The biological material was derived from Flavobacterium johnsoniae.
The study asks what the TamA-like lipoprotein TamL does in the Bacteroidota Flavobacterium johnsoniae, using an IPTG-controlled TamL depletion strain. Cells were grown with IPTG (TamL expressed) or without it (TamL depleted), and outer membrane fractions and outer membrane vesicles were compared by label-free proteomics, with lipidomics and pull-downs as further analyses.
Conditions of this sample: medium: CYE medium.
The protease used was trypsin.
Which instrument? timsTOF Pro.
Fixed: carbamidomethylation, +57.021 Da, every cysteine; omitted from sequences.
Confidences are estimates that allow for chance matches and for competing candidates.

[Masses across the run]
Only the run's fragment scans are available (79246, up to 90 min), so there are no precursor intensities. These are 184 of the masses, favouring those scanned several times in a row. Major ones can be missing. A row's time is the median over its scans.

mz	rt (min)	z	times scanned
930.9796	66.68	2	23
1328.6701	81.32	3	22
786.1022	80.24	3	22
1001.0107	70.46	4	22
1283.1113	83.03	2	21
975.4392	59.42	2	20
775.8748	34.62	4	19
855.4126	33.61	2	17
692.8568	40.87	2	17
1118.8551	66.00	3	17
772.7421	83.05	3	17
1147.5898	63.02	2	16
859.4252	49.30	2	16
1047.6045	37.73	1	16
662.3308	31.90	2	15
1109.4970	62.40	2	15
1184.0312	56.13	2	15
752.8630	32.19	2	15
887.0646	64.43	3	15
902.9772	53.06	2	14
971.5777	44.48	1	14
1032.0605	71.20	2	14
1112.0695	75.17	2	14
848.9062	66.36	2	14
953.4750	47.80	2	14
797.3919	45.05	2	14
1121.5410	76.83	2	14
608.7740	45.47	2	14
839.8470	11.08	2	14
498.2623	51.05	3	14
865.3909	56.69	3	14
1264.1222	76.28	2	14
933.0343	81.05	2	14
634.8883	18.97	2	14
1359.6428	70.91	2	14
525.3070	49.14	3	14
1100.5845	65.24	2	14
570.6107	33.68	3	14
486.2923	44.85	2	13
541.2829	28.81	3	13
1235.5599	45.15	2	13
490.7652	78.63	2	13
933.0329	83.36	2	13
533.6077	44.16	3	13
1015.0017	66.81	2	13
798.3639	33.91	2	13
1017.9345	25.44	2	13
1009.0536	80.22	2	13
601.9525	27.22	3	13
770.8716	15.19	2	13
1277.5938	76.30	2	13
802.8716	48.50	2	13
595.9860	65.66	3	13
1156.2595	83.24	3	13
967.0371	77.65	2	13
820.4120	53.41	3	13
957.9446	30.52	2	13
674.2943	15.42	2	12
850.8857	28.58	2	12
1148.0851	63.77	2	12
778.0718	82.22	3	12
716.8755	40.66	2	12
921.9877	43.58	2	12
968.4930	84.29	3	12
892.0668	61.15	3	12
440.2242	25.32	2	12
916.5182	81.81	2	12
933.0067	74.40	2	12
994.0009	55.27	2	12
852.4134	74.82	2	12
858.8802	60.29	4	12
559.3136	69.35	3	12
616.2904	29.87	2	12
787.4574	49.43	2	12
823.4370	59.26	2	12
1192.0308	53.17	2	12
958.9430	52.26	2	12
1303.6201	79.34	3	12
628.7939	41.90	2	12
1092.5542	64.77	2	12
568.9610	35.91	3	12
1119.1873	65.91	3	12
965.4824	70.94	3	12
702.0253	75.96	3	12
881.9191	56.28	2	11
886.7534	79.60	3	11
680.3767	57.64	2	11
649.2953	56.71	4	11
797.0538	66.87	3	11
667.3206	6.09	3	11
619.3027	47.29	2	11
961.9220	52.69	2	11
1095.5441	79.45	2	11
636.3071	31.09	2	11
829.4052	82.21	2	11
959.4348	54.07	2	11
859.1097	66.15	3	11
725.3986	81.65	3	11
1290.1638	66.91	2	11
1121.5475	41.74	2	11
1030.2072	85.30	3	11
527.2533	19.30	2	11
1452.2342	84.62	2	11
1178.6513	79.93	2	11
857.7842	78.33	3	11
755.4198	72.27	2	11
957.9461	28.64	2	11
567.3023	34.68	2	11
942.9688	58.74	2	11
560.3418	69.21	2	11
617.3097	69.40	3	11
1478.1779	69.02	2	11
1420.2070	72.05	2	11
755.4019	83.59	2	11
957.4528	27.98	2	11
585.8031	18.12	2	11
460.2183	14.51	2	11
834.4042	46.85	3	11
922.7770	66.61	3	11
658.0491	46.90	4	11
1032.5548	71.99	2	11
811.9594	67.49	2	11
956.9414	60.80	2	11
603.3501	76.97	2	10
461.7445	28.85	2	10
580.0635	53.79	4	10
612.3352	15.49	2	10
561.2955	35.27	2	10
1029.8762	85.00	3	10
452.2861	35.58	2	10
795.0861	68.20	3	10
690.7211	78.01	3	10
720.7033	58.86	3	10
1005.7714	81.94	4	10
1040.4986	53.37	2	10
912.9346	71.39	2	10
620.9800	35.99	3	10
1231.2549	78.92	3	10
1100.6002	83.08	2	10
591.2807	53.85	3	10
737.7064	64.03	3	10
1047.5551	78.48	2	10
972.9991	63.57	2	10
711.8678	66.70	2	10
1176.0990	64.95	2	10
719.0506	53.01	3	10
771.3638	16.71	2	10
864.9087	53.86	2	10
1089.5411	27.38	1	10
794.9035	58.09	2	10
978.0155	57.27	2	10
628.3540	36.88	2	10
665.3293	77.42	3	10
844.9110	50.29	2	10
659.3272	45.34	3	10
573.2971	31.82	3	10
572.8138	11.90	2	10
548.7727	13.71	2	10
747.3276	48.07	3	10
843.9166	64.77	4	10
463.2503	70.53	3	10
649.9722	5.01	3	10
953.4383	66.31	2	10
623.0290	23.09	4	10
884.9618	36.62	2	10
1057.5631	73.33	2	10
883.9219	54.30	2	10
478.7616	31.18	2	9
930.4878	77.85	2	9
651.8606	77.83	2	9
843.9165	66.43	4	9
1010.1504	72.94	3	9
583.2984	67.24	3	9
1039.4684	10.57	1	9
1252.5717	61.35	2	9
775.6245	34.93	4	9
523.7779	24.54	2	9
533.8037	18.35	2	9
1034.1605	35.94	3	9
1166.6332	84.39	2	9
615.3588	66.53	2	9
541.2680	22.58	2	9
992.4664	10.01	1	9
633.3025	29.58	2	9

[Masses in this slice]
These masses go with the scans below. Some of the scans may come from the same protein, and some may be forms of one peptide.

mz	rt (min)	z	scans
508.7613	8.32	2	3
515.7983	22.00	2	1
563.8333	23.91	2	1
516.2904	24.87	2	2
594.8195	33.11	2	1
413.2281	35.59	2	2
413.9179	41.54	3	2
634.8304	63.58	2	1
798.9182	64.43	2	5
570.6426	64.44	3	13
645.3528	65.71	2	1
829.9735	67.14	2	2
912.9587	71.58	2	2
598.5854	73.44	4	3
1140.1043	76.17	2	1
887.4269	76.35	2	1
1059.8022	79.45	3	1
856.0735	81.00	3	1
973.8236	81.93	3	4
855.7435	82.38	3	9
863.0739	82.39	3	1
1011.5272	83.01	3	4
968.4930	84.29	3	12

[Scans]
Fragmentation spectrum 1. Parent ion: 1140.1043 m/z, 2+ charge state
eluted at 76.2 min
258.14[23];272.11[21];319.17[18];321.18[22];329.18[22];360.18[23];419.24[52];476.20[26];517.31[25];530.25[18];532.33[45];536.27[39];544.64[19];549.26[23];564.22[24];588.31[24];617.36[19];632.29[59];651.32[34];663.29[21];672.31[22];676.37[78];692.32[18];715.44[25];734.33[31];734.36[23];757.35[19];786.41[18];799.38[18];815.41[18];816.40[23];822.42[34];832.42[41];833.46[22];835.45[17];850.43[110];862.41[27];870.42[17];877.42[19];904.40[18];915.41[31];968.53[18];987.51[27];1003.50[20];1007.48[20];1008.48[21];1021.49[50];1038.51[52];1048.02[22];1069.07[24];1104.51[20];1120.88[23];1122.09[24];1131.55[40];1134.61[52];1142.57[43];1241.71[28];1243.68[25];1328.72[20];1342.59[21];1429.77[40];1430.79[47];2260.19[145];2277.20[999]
Ranked matches:
  TNLGYTTVTSPVNGVVGSIPFR [fairly confident]
Identified fragments:
  329.18 b3
  419.24 y3
  532.33 y4
  549.26 b5
  676.37 y6
  734.33 b7-NH3
  832.42 b8-H2O
  850.43 b8
  1021.49 b10-NH3
  1038.51 b10
  1241.71 y12
  1328.72 y13
  1429.77 y14

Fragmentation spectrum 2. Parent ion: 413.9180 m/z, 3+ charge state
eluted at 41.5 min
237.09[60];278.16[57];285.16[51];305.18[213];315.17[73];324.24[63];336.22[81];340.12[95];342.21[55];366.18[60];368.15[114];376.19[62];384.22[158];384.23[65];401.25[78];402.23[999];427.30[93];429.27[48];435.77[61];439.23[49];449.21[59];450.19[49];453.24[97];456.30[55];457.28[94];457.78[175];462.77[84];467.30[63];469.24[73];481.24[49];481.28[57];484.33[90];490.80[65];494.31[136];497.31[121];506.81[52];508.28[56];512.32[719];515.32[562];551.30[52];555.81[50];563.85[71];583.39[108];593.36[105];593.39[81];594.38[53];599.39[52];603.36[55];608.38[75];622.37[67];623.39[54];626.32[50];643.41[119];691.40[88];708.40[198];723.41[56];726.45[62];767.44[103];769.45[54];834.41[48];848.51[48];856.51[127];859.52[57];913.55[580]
Ranked matches:
  LNVGGGVKIPTGK [fairly confident]
  VNIGGGVKIPTGK [doubtful]
The fragments do not clearly separate these candidates.
Identified fragments for the leading candidate:
  305.18 y3
  342.21 internal GGVK
  384.22 b4
  402.23 y4
  457.28 y10++
  481.24 b6-NH3
  497.31 y5-H2O
  506.81 y11++
  515.32 y5
  643.41 y6
  708.40 b8-NH3
  856.51 y9
  913.55 y10

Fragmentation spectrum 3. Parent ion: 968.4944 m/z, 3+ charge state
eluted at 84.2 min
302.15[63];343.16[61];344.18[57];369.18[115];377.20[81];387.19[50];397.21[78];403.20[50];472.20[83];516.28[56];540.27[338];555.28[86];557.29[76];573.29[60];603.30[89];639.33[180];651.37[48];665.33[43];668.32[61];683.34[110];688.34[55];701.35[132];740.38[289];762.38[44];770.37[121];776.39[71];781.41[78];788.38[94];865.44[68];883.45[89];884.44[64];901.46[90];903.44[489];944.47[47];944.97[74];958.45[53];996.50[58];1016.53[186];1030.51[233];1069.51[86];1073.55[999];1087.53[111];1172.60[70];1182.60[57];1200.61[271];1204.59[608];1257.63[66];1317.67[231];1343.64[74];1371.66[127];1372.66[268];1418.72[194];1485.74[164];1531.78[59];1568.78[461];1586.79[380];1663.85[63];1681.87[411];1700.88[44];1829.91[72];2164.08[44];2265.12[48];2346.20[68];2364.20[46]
Ranked matches:
  ELTAGTQSIEGLGDITIMGLYTVYETK [confident]
Identified fragments:
  302.15 internal IMG
  343.16 internal GLGD
  344.18 b3
  377.20 y3
  387.19 internal SIEG
  397.21 b4-H2O
  403.20 internal TIMG
  540.27 y4
  555.28 b6-H2O
  573.29 b6
  639.33 y5
  683.34 b7-H2O
  701.35 b7
  740.38 y6
  770.37 b8-H2O
  788.38 b8
  883.45 b9-H2O
  884.44 b9-NH3
  901.46 b9
  903.44 y7
  1016.53 y8
  1030.51 b10
  1069.51 b11-H2O
  1073.55 y9
  1087.53 b11
  1182.60 b12-H2O
  1200.61 b12
  1204.59 y10
  1257.63 b13
  1317.67 y11
  1372.66 b14
  1418.72 y12
  1485.74 b15
  1568.78 b16-H2O
  1586.79 b16
  1681.87 b17-H2O
  2164.08 b21
  2265.12 b22
  2346.20 b23-H2O
  2364.20 b23

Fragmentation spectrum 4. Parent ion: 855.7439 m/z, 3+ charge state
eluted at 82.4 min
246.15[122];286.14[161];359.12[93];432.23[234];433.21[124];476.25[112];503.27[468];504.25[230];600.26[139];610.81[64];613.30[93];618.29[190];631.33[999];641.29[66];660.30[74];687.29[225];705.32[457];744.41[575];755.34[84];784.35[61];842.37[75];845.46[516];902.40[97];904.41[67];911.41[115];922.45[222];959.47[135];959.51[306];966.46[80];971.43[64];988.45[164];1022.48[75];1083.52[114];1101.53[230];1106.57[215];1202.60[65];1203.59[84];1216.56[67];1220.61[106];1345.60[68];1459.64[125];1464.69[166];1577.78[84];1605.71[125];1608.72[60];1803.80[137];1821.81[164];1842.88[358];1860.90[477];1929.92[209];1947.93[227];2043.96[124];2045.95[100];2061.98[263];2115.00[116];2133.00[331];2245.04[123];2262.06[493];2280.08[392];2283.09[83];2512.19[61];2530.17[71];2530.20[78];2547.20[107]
Ranked matches:
  DGIFANSPWIDENFNTIQAWAR [confident]
Identified fragments:
  246.15 y2
  286.14 b3
  359.12 internal DEN
  432.23 y3
  433.21 b4
  476.25 a5
  503.27 y4
  504.25 b5
  610.81 y10++
  618.29 b6
  631.33 y5
  641.29 internal PWIDE
  705.32 b7
  744.41 y6
  755.34 internal PWIDEN
  845.46 y7
  922.45 y15-NH3++
  959.51 y8
  971.43 b9-NH3
  988.45 b9
  1022.48 y17-H2O++
  1083.52 b10-H2O
  1101.53 b10
  1106.57 y9
  1202.60 y10-H2O
  1203.59 y10-NH3
  1216.56 b11
  1220.61 y10
  1345.60 b12
  1459.64 b13
  1464.69 y12
  1577.78 y13
  1803.80 b16-H2O
  1821.81 b16
  1842.88 y15-H2O
  1860.90 y15
  1929.92 y16-H2O
  1947.93 y16
  2043.96 y17-H2O
  2061.98 y17
  2115.00 y18-H2O
  2133.00 y18
  2262.06 y19-H2O
  2280.08 y19

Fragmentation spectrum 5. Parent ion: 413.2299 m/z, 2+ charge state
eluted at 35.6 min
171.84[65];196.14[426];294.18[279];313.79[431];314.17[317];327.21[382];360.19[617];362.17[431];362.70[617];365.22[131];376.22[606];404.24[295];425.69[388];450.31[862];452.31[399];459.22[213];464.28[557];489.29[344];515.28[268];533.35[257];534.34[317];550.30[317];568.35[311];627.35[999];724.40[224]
Ranked matches: no reliable match

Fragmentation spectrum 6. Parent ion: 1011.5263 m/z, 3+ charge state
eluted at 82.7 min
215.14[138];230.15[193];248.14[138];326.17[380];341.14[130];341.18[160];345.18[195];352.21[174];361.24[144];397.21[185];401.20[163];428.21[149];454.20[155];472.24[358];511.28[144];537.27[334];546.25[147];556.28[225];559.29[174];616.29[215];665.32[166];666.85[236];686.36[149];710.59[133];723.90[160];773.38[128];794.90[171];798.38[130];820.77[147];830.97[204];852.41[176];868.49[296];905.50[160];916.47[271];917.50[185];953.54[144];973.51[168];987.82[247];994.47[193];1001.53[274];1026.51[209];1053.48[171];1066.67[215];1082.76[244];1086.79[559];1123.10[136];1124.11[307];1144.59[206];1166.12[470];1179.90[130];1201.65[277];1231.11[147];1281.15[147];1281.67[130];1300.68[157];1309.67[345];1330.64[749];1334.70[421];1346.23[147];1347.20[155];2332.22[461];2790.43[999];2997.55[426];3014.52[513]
Ranked matches:
  ELTAGTQSIEGLGDITIMGLYTVYETKK via the M+1 peak [leaning]
  ELTAGTQ[+0.9840]SIEGLGDITIMGLYTVYETKK [doubtful]
The extra dalton could be deamidation or an isotope peak.
Identified fragments for the leading candidate:
  215.14 a2
  326.17 b3-H2O
  397.21 b4-H2O
  472.24 b5
  666.85 y11++
  868.49 y7
  916.47 y16++
  1001.53 y18++
  1166.12 y21++
  1201.65 y10
  1300.68 y24-NH3++

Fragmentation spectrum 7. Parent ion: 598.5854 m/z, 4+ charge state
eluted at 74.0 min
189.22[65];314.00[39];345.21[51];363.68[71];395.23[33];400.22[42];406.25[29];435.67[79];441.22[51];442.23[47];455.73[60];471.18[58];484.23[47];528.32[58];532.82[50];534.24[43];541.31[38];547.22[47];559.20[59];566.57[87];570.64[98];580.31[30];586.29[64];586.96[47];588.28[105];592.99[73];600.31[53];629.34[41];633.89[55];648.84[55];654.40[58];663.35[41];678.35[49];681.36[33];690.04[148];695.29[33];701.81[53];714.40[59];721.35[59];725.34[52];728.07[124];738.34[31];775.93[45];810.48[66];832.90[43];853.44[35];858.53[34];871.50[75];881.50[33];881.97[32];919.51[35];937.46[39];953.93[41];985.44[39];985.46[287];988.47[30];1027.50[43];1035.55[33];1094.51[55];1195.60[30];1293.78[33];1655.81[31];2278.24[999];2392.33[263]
Ranked matches:
  IPITEKIQISALVPYHFHER [confident]
Identified fragments:
  400.22 internal QISA
  441.22 y3
  484.23 y7-H2O++
  570.64 y14+++
  588.28 y4
  654.40 b12++
  678.35 y11++
  690.04 y17+++
  725.34 y5
  919.51 y15++
  985.46 y7
  2278.24 y19

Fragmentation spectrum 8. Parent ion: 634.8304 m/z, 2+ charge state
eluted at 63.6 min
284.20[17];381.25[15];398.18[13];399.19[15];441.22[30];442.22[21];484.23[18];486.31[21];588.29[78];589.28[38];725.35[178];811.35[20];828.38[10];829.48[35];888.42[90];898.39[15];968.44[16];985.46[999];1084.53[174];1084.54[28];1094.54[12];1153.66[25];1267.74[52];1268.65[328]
Against scan 7, this peptide measures about 1122.67 Da lighter. The peaks in common include that scan's y3, y4, y5 and y7.
Ranked matches:
  ALVPYHFHER [confident]
Identified fragments:
  284.20 b3
  381.25 b4
  398.18 internal PYH
  441.22 y3
  484.23 y7-H2O++
  588.29 y4
  725.35 y5
  888.42 y6
  968.44 y7-NH3
  985.46 y7
  1084.53 y8
  1094.54 b9
  1268.65 p

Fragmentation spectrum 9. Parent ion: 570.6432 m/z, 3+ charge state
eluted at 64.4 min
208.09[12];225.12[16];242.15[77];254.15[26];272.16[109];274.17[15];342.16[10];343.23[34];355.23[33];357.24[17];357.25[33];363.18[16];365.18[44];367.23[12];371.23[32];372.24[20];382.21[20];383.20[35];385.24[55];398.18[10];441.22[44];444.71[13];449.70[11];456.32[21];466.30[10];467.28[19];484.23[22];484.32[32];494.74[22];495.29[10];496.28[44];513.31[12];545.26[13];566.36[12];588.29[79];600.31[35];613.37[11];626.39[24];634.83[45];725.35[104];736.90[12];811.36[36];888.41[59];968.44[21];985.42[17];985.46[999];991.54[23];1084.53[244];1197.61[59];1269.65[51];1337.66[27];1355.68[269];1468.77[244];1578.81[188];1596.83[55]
Relative to scan 8, this peptide measures about 441.26 Da heavier. The peaks in common include scan 8's y3, y4, y5, y6, y7 and y8.
Ranked matches:
  IQISALVPYHFHER [confident]
Identified fragments:
  225.12 b2-NH3
  242.15 b2
  254.15 internal ISA-H2O
  272.16 internal ISA
  355.23 b3
  363.18 y5++
  371.23 internal SALV
  385.24 internal ISAL
  398.18 internal PYH
  441.22 y3
  444.71 y6++
  484.23 y7-H2O++
  495.29 b5-H2O
  496.28 b5-NH3
  513.31 b5
  588.29 y4
  626.39 b6
  634.83 y10++
  725.35 y5
  888.41 y6
  968.44 y7-NH3
  985.46 y7
  1084.53 y8
  1197.61 y9
  1337.66 y11-H2O
  1355.68 y11
  1468.77 y12
  1578.81 y13-H2O
  1596.83 y13

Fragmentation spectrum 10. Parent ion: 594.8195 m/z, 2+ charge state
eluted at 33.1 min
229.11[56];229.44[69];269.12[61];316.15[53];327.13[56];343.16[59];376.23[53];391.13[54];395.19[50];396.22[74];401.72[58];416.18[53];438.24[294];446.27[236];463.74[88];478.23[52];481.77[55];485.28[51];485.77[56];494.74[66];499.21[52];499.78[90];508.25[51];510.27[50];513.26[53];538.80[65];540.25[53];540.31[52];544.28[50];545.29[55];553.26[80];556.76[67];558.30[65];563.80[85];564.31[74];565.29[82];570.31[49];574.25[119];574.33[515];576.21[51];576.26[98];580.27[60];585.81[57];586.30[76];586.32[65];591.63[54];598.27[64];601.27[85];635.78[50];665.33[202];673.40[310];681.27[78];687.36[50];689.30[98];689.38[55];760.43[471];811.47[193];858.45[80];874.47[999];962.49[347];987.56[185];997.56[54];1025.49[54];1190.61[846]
Ranked matches:
  SNLNSVQASLR [confident]
Identified fragments:
  446.27 y4
  485.28 y9-H2O++
  485.77 y9-NH3++
  499.21 b5-NH3
  574.33 y5
  585.81 p-H2O++
  586.30 p-NH3++
  586.32 p-H2O++ isotope
  673.40 y6
  760.43 y7
  874.47 y8
  987.56 y9

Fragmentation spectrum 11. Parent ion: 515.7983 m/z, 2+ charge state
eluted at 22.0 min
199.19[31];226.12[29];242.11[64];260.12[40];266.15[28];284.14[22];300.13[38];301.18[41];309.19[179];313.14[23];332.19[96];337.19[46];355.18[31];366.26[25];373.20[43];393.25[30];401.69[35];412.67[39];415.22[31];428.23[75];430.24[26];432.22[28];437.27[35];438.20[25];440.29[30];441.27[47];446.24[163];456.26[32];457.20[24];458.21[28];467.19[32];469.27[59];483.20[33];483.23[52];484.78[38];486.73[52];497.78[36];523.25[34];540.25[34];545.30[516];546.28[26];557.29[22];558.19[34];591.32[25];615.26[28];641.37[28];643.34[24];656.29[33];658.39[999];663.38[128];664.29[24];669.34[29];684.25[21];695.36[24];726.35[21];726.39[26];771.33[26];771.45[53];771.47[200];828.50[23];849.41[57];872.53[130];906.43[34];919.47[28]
Ranked matches:
  GTTIIVNGGAK [confident]
Identified fragments:
  242.11 b3-H2O
  260.12 b3
  300.13 internal NGGA
  373.20 b4
  440.29 internal IIVN
  446.24 y5
  545.30 y6
  641.37 y7-NH3
  658.39 y7
  771.47 y8
  872.53 y9

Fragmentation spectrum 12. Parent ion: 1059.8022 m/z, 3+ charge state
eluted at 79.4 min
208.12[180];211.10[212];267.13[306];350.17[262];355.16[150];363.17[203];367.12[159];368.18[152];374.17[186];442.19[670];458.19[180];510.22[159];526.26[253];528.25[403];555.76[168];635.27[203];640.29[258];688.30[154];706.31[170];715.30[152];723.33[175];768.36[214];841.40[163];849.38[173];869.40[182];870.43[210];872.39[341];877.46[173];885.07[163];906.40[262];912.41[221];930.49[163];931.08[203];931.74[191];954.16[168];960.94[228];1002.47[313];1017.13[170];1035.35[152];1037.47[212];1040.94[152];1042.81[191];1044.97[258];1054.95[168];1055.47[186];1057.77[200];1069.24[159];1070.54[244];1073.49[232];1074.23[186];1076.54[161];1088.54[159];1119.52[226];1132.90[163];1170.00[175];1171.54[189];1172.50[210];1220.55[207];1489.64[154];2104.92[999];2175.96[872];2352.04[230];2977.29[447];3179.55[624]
Ranked matches:
  DAPASPTQTSESPYYTFNFAYQANSATTF [fairly confident]
Identified fragments:
  267.13 y2
  350.17 y3-H2O
  355.16 b4
  363.17 internal TFN
  368.18 y3
  442.19 b5
  526.26 y5
  640.29 b7
  768.36 b8
  841.40 a9
  869.40 b9
  1002.47 y9
  1055.47 y10-H2O
  1073.49 y10
  1172.50 b12
  1220.55 y11
  2104.92 b19
  2175.96 b20

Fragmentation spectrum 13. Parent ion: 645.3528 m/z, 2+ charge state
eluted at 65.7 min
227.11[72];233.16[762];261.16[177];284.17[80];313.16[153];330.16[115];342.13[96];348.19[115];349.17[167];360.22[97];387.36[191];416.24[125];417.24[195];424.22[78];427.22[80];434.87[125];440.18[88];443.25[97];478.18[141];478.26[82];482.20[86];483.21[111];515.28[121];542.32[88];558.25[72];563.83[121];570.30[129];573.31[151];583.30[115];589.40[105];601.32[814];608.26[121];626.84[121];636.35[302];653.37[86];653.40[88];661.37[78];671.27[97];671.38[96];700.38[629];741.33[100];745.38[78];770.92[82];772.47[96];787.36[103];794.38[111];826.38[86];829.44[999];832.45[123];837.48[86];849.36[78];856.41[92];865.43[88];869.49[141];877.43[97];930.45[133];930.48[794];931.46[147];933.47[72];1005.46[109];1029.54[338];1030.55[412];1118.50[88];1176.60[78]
Ranked matches:
  LFVTEVPEDLK [confident]
Identified fragments:
  233.16 a2
  261.16 b2
  342.13 internal PED
  348.19 internal FVT
  360.22 b3
  427.22 internal TEVP
  515.28 y9++
  583.30 y5-H2O
  601.32 y5
  636.35 p-H2O++
  671.38 b6-H2O
  700.38 y6
  829.44 y7
  930.48 y8
  1029.54 y9
  1030.55 y9 isotope
  1176.60 y10

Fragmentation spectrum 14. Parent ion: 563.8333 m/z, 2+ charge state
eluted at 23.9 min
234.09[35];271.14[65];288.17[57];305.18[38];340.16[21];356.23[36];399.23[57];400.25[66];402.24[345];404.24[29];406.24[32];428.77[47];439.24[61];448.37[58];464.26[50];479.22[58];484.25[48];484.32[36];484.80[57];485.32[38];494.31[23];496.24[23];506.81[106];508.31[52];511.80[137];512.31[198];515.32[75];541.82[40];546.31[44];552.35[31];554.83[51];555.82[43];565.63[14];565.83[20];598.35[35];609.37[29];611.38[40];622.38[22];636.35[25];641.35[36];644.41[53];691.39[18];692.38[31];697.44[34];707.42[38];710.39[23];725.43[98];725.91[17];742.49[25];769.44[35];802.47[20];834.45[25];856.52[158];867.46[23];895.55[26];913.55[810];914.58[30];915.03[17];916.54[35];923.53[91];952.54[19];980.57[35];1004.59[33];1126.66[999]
Compared with scan 2, the neutral mass is about 113.08 Da lighter. Shared peaks include scan 2's y3, y4, y5, y9, y10 and y11++. Shifted by that mass: that scan's b4 to 271.14 (b3 here).
Ranked matches:
  NVGGGVKIPTGK [confident]
Identified fragments:
  271.14 b3
  305.18 y3
  400.25 y8++
  402.24 y4
  428.77 y9++
  484.25 b6
  506.81 y11++
  515.32 y5
  554.83 p-H2O++
  697.44 a8
  707.42 b8-H2O
  725.43 b8
  742.49 y7
  856.52 y9
  895.55 y10-H2O
  913.55 y10
  923.53 b10
  980.57 b11
  1126.66 p

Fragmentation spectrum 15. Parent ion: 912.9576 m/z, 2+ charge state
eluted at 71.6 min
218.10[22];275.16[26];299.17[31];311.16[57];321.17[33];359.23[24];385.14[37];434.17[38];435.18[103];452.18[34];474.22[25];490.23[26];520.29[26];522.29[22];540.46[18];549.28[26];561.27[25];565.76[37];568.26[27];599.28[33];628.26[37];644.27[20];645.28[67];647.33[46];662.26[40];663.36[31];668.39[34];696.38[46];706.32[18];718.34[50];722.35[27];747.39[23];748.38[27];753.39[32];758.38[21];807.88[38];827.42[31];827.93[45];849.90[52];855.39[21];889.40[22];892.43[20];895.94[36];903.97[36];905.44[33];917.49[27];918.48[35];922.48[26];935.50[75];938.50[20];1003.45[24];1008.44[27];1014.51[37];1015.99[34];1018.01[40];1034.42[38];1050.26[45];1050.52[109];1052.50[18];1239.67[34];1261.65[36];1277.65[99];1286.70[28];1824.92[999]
Ranked matches: no peptide assigned

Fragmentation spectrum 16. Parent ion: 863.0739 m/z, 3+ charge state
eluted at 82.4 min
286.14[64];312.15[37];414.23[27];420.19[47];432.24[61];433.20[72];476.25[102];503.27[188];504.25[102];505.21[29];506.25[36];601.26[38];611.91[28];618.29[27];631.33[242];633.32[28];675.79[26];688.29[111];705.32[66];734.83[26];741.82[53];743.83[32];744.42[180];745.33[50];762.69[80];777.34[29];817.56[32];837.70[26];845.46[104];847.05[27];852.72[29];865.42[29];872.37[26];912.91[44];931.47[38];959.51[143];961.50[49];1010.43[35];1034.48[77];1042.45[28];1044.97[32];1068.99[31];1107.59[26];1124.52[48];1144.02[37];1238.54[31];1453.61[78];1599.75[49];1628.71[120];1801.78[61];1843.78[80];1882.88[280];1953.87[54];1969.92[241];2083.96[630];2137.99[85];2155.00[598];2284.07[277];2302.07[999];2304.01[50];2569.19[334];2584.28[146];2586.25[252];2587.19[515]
Against scan 4, this peptide measures about 21.99 Da heavier. The peaks in common include that scan's b6, b7, y3, y4, y5, y6, y7 and y8. Moved by the same mass: that scan's b11 to 1238.54, b16 to 1843.78, y13 to 1599.75, y15 to 1882.88, y16 to 1969.92.
Ranked matches:
  DGIFANSPWIDENFNTIQAWAR with a sodium ion in place of a proton (+21.982 Da); the site is not settled [fairly confident]
Identified fragments:
  286.14 b3
  414.23 y7-H2O++
  420.19 internal FANS
  432.24 y3
  433.20 b4
  476.25 a5
  503.27 y4
  504.25 b5
  505.21 internal ENFN
  601.26 b6-NH3
  618.29 b6
  631.33 y5
  688.29 b7-NH3
  705.32 b7
  734.83 y12-H2O++
  743.83 y12++
  744.42 y6
  845.46 y7
  959.51 y8
  1068.99 y18-H2O++
  1238.54 b11
  1599.75 y13
  1628.71 b14
  1843.78 b16
  1882.88 y15
  1969.92 y16
  2083.96 y17
  2137.99 b19-H2O
  2155.00 y18
  2284.07 y19-H2O
  2302.07 y19
  2587.19 p

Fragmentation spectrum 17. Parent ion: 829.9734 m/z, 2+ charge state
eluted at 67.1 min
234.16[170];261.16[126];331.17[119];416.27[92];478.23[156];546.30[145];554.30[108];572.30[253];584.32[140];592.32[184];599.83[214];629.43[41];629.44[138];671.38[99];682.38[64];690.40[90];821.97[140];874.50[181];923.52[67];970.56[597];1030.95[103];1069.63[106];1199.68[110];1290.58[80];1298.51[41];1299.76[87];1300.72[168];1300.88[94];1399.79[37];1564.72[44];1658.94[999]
Compared with scan 13, the neutral mass is about 369.24 Da heavier. The peaks in common include scan 13's b2. Shifted by that mass: scan 13's y5 to 970.56 (y8 here), y6 to 1069.63 (y9 here).
Ranked matches:
  LFVTEVPEDLKQIK [fairly confident]
Identified fragments:
  261.16 b2
  572.30 b5-H2O
  599.83 y10++
  629.43 y5
  671.38 b6-H2O
  970.56 y8
  1069.63 y9
  1658.94 p

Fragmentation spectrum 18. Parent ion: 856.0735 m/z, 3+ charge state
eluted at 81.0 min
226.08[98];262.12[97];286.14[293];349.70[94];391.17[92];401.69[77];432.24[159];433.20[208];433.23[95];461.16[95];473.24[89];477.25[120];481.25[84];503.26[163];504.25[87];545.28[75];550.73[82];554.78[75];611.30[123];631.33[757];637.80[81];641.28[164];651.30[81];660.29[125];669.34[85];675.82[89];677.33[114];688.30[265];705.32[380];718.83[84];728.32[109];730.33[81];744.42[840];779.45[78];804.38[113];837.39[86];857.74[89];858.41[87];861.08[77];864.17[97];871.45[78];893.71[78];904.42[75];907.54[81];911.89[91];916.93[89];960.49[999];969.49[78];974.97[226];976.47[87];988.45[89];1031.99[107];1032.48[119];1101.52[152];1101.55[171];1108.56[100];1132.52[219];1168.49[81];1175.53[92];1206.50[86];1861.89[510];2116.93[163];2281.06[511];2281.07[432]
Relative to scan 4, the neutral mass is about 0.99 Da heavier. Recurring here: that scan's b5, b7, b9, b10, y3, y4, y5 and y6. Moved by the same mass, divided by the ion's charge: that scan's y8 to 960.49, y10++ to 611.30, y15 to 1861.89, y19 to 2281.06.
Ranked matches:
  DGIFANSPWIDENFN[+0.9840]TIQAWAR [fairly confident]
Identified fragments:
  262.12 internal NF
  286.14 b3
  391.17 internal ENF
  432.24 y3
  433.20 b4
  503.26 y4
  504.25 b5
  545.28 y9-H2O++
  611.30 y10++
  631.33 y5
  675.82 y11++
  677.33 a7
  688.30 b7-NH3
  705.32 b7
  744.42 y6
  960.49 y8
  974.97 y16++
  988.45 b9
  1031.99 y17++
  1101.55 b10
  1132.52 y19-NH3++
  1861.89 y15
  2116.93 b19-H2O
  2281.06 y19

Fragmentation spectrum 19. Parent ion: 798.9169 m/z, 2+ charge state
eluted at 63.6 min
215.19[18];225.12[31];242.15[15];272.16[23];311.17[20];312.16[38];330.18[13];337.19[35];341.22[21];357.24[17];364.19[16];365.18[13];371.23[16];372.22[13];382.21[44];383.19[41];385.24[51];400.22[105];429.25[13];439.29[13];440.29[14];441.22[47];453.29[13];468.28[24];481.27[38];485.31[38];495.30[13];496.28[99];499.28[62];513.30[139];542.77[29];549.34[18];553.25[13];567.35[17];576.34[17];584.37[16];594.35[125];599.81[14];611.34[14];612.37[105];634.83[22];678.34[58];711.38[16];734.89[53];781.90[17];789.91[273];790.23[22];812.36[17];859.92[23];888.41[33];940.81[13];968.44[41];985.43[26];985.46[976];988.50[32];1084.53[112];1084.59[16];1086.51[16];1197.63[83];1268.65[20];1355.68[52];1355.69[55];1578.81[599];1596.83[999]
Against scan 9, this peptide measures about 113.09 Da lighter. The peaks in common include that scan's y3, y6, y7, y8, y9, y10++ and y11. Shifted by that mass: that scan's b3 to 242.15 (b2 here), b5 to 400.22 (b4 here), b6 to 513.30 (b5 here).
Ranked matches:
  QISALVPYHFHER [confident]
Identified fragments:
  225.12 b2-NH3
  242.15 b2
  311.17 b3-H2O
  312.16 b3-NH3
  371.23 internal SALV
  382.21 b4-H2O
  383.19 b4-NH3
  385.24 internal ISAL
  400.22 b4
  441.22 y3
  485.31 a5
  495.30 b5-H2O
  496.28 b5-NH3
  513.30 b5
  542.77 y8++
  584.37 a6
  594.35 b6-H2O
  612.37 b6
  634.83 y10++
  678.34 y11++
  734.89 y12++
  789.91 p-H2O++
  888.41 y6
  968.44 y7-NH3
  985.46 y7
  1084.53 y8
  1197.63 y9
  1268.65 y10
  1355.68 y11
  1596.83 p

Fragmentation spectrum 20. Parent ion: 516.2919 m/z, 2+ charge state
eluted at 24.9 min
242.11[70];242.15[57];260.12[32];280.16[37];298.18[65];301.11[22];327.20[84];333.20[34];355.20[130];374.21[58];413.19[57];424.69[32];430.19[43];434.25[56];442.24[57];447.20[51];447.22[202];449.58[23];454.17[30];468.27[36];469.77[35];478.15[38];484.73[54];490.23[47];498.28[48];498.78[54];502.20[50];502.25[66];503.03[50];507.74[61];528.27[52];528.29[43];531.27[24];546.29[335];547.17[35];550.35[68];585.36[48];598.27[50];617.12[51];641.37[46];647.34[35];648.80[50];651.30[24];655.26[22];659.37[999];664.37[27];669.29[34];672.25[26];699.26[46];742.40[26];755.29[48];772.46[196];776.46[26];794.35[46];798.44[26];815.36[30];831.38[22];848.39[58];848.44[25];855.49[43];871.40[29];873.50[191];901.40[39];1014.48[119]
Relative to scan 11, the neutral mass is about 0.99 Da heavier. Recurring here: that scan's b3. Shifted by that mass: that scan's y5 to 447.22, y6 to 546.29, y7 to 659.37, y8 to 772.46, y9 to 873.50.
Ranked matches:
  GTTIIVN[+0.9840]GGAK [fairly confident]
Identified fragments:
  242.11 b3-H2O
  260.12 b3
  301.11 internal N[+0.9840]GGA
  355.20 b4-H2O
  430.19 y5-NH3
  447.22 y5
  546.29 y6
  585.36 b6
  659.37 y7
  772.46 y8
  855.49 y9-H2O
  873.50 y9

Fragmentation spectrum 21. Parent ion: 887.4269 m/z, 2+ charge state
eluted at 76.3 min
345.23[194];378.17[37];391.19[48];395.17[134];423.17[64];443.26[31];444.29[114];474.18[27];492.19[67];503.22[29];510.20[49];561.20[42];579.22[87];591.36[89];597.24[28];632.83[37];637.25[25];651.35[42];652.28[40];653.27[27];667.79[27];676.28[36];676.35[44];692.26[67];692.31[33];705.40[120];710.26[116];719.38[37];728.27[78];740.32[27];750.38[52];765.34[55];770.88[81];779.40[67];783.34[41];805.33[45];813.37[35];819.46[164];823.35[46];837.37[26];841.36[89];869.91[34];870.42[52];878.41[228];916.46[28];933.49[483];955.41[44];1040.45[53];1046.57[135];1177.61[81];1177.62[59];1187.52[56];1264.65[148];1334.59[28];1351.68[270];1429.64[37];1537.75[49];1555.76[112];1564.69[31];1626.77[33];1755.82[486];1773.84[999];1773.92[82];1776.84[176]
Ranked matches:
  SMGFSSMLNNNFVGLR [confident]
Identified fragments:
  345.23 y3
  423.17 b4
  444.29 y4
  492.19 b5-H2O
  510.20 b5
  579.22 b6-H2O
  591.36 y5
  597.24 b6
  632.83 y11++
  676.35 y12++
  705.40 y6
  710.26 b7-H2O
  728.27 b7
  813.37 a8
  819.46 y7
  823.35 b8-H2O
  841.36 b8
  878.41 p-H2O++
  916.46 y8-NH3
  933.49 y8
  955.41 b9
  1046.57 y9
  1177.62 y10
  1264.65 y11
  1351.68 y12
  1429.64 b13
  1537.75 y14-H2O
  1555.76 y14
  1773.84 p

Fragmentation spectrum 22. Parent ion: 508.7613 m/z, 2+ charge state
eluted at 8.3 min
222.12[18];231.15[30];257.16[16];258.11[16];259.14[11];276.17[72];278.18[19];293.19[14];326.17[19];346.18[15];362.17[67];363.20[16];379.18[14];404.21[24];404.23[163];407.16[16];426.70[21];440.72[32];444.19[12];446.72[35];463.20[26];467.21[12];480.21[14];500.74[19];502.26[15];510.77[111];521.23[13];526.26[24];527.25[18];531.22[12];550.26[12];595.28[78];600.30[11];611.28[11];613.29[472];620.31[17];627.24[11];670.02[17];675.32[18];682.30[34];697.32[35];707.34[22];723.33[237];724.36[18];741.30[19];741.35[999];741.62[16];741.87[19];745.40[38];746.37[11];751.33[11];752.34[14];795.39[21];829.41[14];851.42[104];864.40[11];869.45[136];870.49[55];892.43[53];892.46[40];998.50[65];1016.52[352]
Ranked matches:
  FKQSYTSR [confident]
Identified fragments:
  257.16 internal KQ
  259.14 b2-NH3
  276.17 b2
  346.18 y3-NH3
  362.17 y6-H2O++
  363.20 y3
  404.23 b3
  480.21 internal QSYT
  526.26 y4
  595.28 y5-H2O
  613.29 y5
  741.35 y6
  869.45 y7
  1016.52 p

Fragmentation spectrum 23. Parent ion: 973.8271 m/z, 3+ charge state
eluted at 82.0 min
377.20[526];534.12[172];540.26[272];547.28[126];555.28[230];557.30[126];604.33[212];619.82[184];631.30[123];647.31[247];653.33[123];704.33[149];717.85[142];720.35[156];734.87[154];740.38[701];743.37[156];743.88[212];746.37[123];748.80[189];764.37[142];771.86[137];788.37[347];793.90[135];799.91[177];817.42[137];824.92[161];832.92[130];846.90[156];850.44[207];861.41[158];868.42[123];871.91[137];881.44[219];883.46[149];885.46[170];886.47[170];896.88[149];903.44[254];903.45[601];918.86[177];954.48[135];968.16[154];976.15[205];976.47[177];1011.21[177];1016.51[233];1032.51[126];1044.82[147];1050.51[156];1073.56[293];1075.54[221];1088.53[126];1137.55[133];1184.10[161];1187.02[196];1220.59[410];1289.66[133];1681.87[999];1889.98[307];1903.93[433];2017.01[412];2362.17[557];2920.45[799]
Relative to scan 3, this peptide measures about 16.00 Da heavier. Recurring here: scan 3's b8, y3, y4, y6, y7, y8 and y9. Moved by the same mass: that scan's y10 to 1220.59.
Ranked matches:
  ELTAGTQSIEGLGDITIM[+15.9949]GLYTVYETK [fairly confident]
Identified fragments:
  377.20 y3
  540.26 y4
  555.28 b6-H2O
  717.85 y12++
  740.38 y6
  788.37 b8
  883.46 b9-H2O
  903.45 y7
  968.16 p-NH3+++
  1016.51 y8
  1073.56 y9
  1220.59 y10
  1681.87 b17-H2O
  1889.98 y17
  1903.93 b19
  2017.01 b20
  2362.17 b23-H2O

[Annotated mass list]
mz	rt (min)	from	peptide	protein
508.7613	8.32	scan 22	FKQSYTSR	Transporter (A0A1M5JLB0)
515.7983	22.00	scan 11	GTTIIVNGGAK	Hypothetical lipoprotein (A5FND4)
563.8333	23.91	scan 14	NVGGGVKIPTGK	Transporter (A0A1M5JLB0)
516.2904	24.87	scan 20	GTTIIVN[+0.9840]GGAK	Hypothetical lipoprotein (A5FND4)
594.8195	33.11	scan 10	SNLNSVQASLR	Efflux transporter, RND family, MFP subunit (A5FLI1)
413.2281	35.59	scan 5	not assigned	-
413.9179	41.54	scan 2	LNVGGGVKIPTGK	Transporter (A0A1M5JLB0)
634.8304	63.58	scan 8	ALVPYHFHER	Transporter (A0A1M5JLB0)
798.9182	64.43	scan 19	QISALVPYHFHER	Transporter (A0A1M5JLB0)
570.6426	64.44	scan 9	IQISALVPYHFHER	Transporter (A0A1M5JLB0)
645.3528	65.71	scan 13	LFVTEVPEDLK	Histidine kinase (A0A1J7CD92)
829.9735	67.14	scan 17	LFVTEVPEDLKQIK	Histidine kinase (A0A1J7CD92)
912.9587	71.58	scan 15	not assigned	-
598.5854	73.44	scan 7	IPITEKIQISALVPYHFHER	Transporter (A0A1M5JLB0)
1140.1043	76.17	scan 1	TNLGYTTVTSPVNGVVGSIPFR	Efflux transporter, RND family, MFP subunit (A5FCD4)
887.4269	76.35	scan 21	SMGFSSMLNNNFVGLR	Transporter (A0A1M5JLB0)
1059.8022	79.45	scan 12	DAPASPTQTSESPYYTFNFAYQANSATTF	Hypothetical lipoprotein (A5FND4)
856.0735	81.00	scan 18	DGIFANSPWIDENFN[+0.9840]TIQAWAR	Transporter (A0A1M5JLB0)
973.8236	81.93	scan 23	ELTAGTQSIEGLGDITIM[+15.9949]GLYTVYETK	Transporter (A0A1M5JLB0)
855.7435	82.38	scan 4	DGIFANSPWIDENFNTIQAWAR	Transporter (A0A1M5JLB0)
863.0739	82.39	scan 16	DGIFANSPWIDENFNTIQAWAR with a sodium ion in place of a proton (+21.982 Da); the site is not settled	Transporter (A0A1M5JLB0)
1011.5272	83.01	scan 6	ELTAGTQSIEGLGDITIMGLYTVYETKK via the M+1 peak (uncertain)	Transporter (A0A1M5JLB0)
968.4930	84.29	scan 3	ELTAGTQSIEGLGDITIMGLYTVYETK	Transporter (A0A1M5JLB0)

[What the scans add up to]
- Scans 2, 3, 4, 6, 7, 8, 9, 14, 16, 18, 19, 21, 22 and 23: 11 peptides of Transporter (SAMN05444388_102590, A0A1M5JLB0). These scans cover residues 52-67, 69-146 and 155-167 of its 319 residues.
- Scans 11, 12 and 20: 2 peptides of Hypothetical lipoprotein (Fjoh_0248, A5FND4). These scans cover residues 78-88 and 178-206 of its 206 residues.
- Scans 13 and 17: 2 peptides of Histidine kinase (BKM63_00975, A0A1J7CD92). These scans cover residues 27-40 of its 114 residues.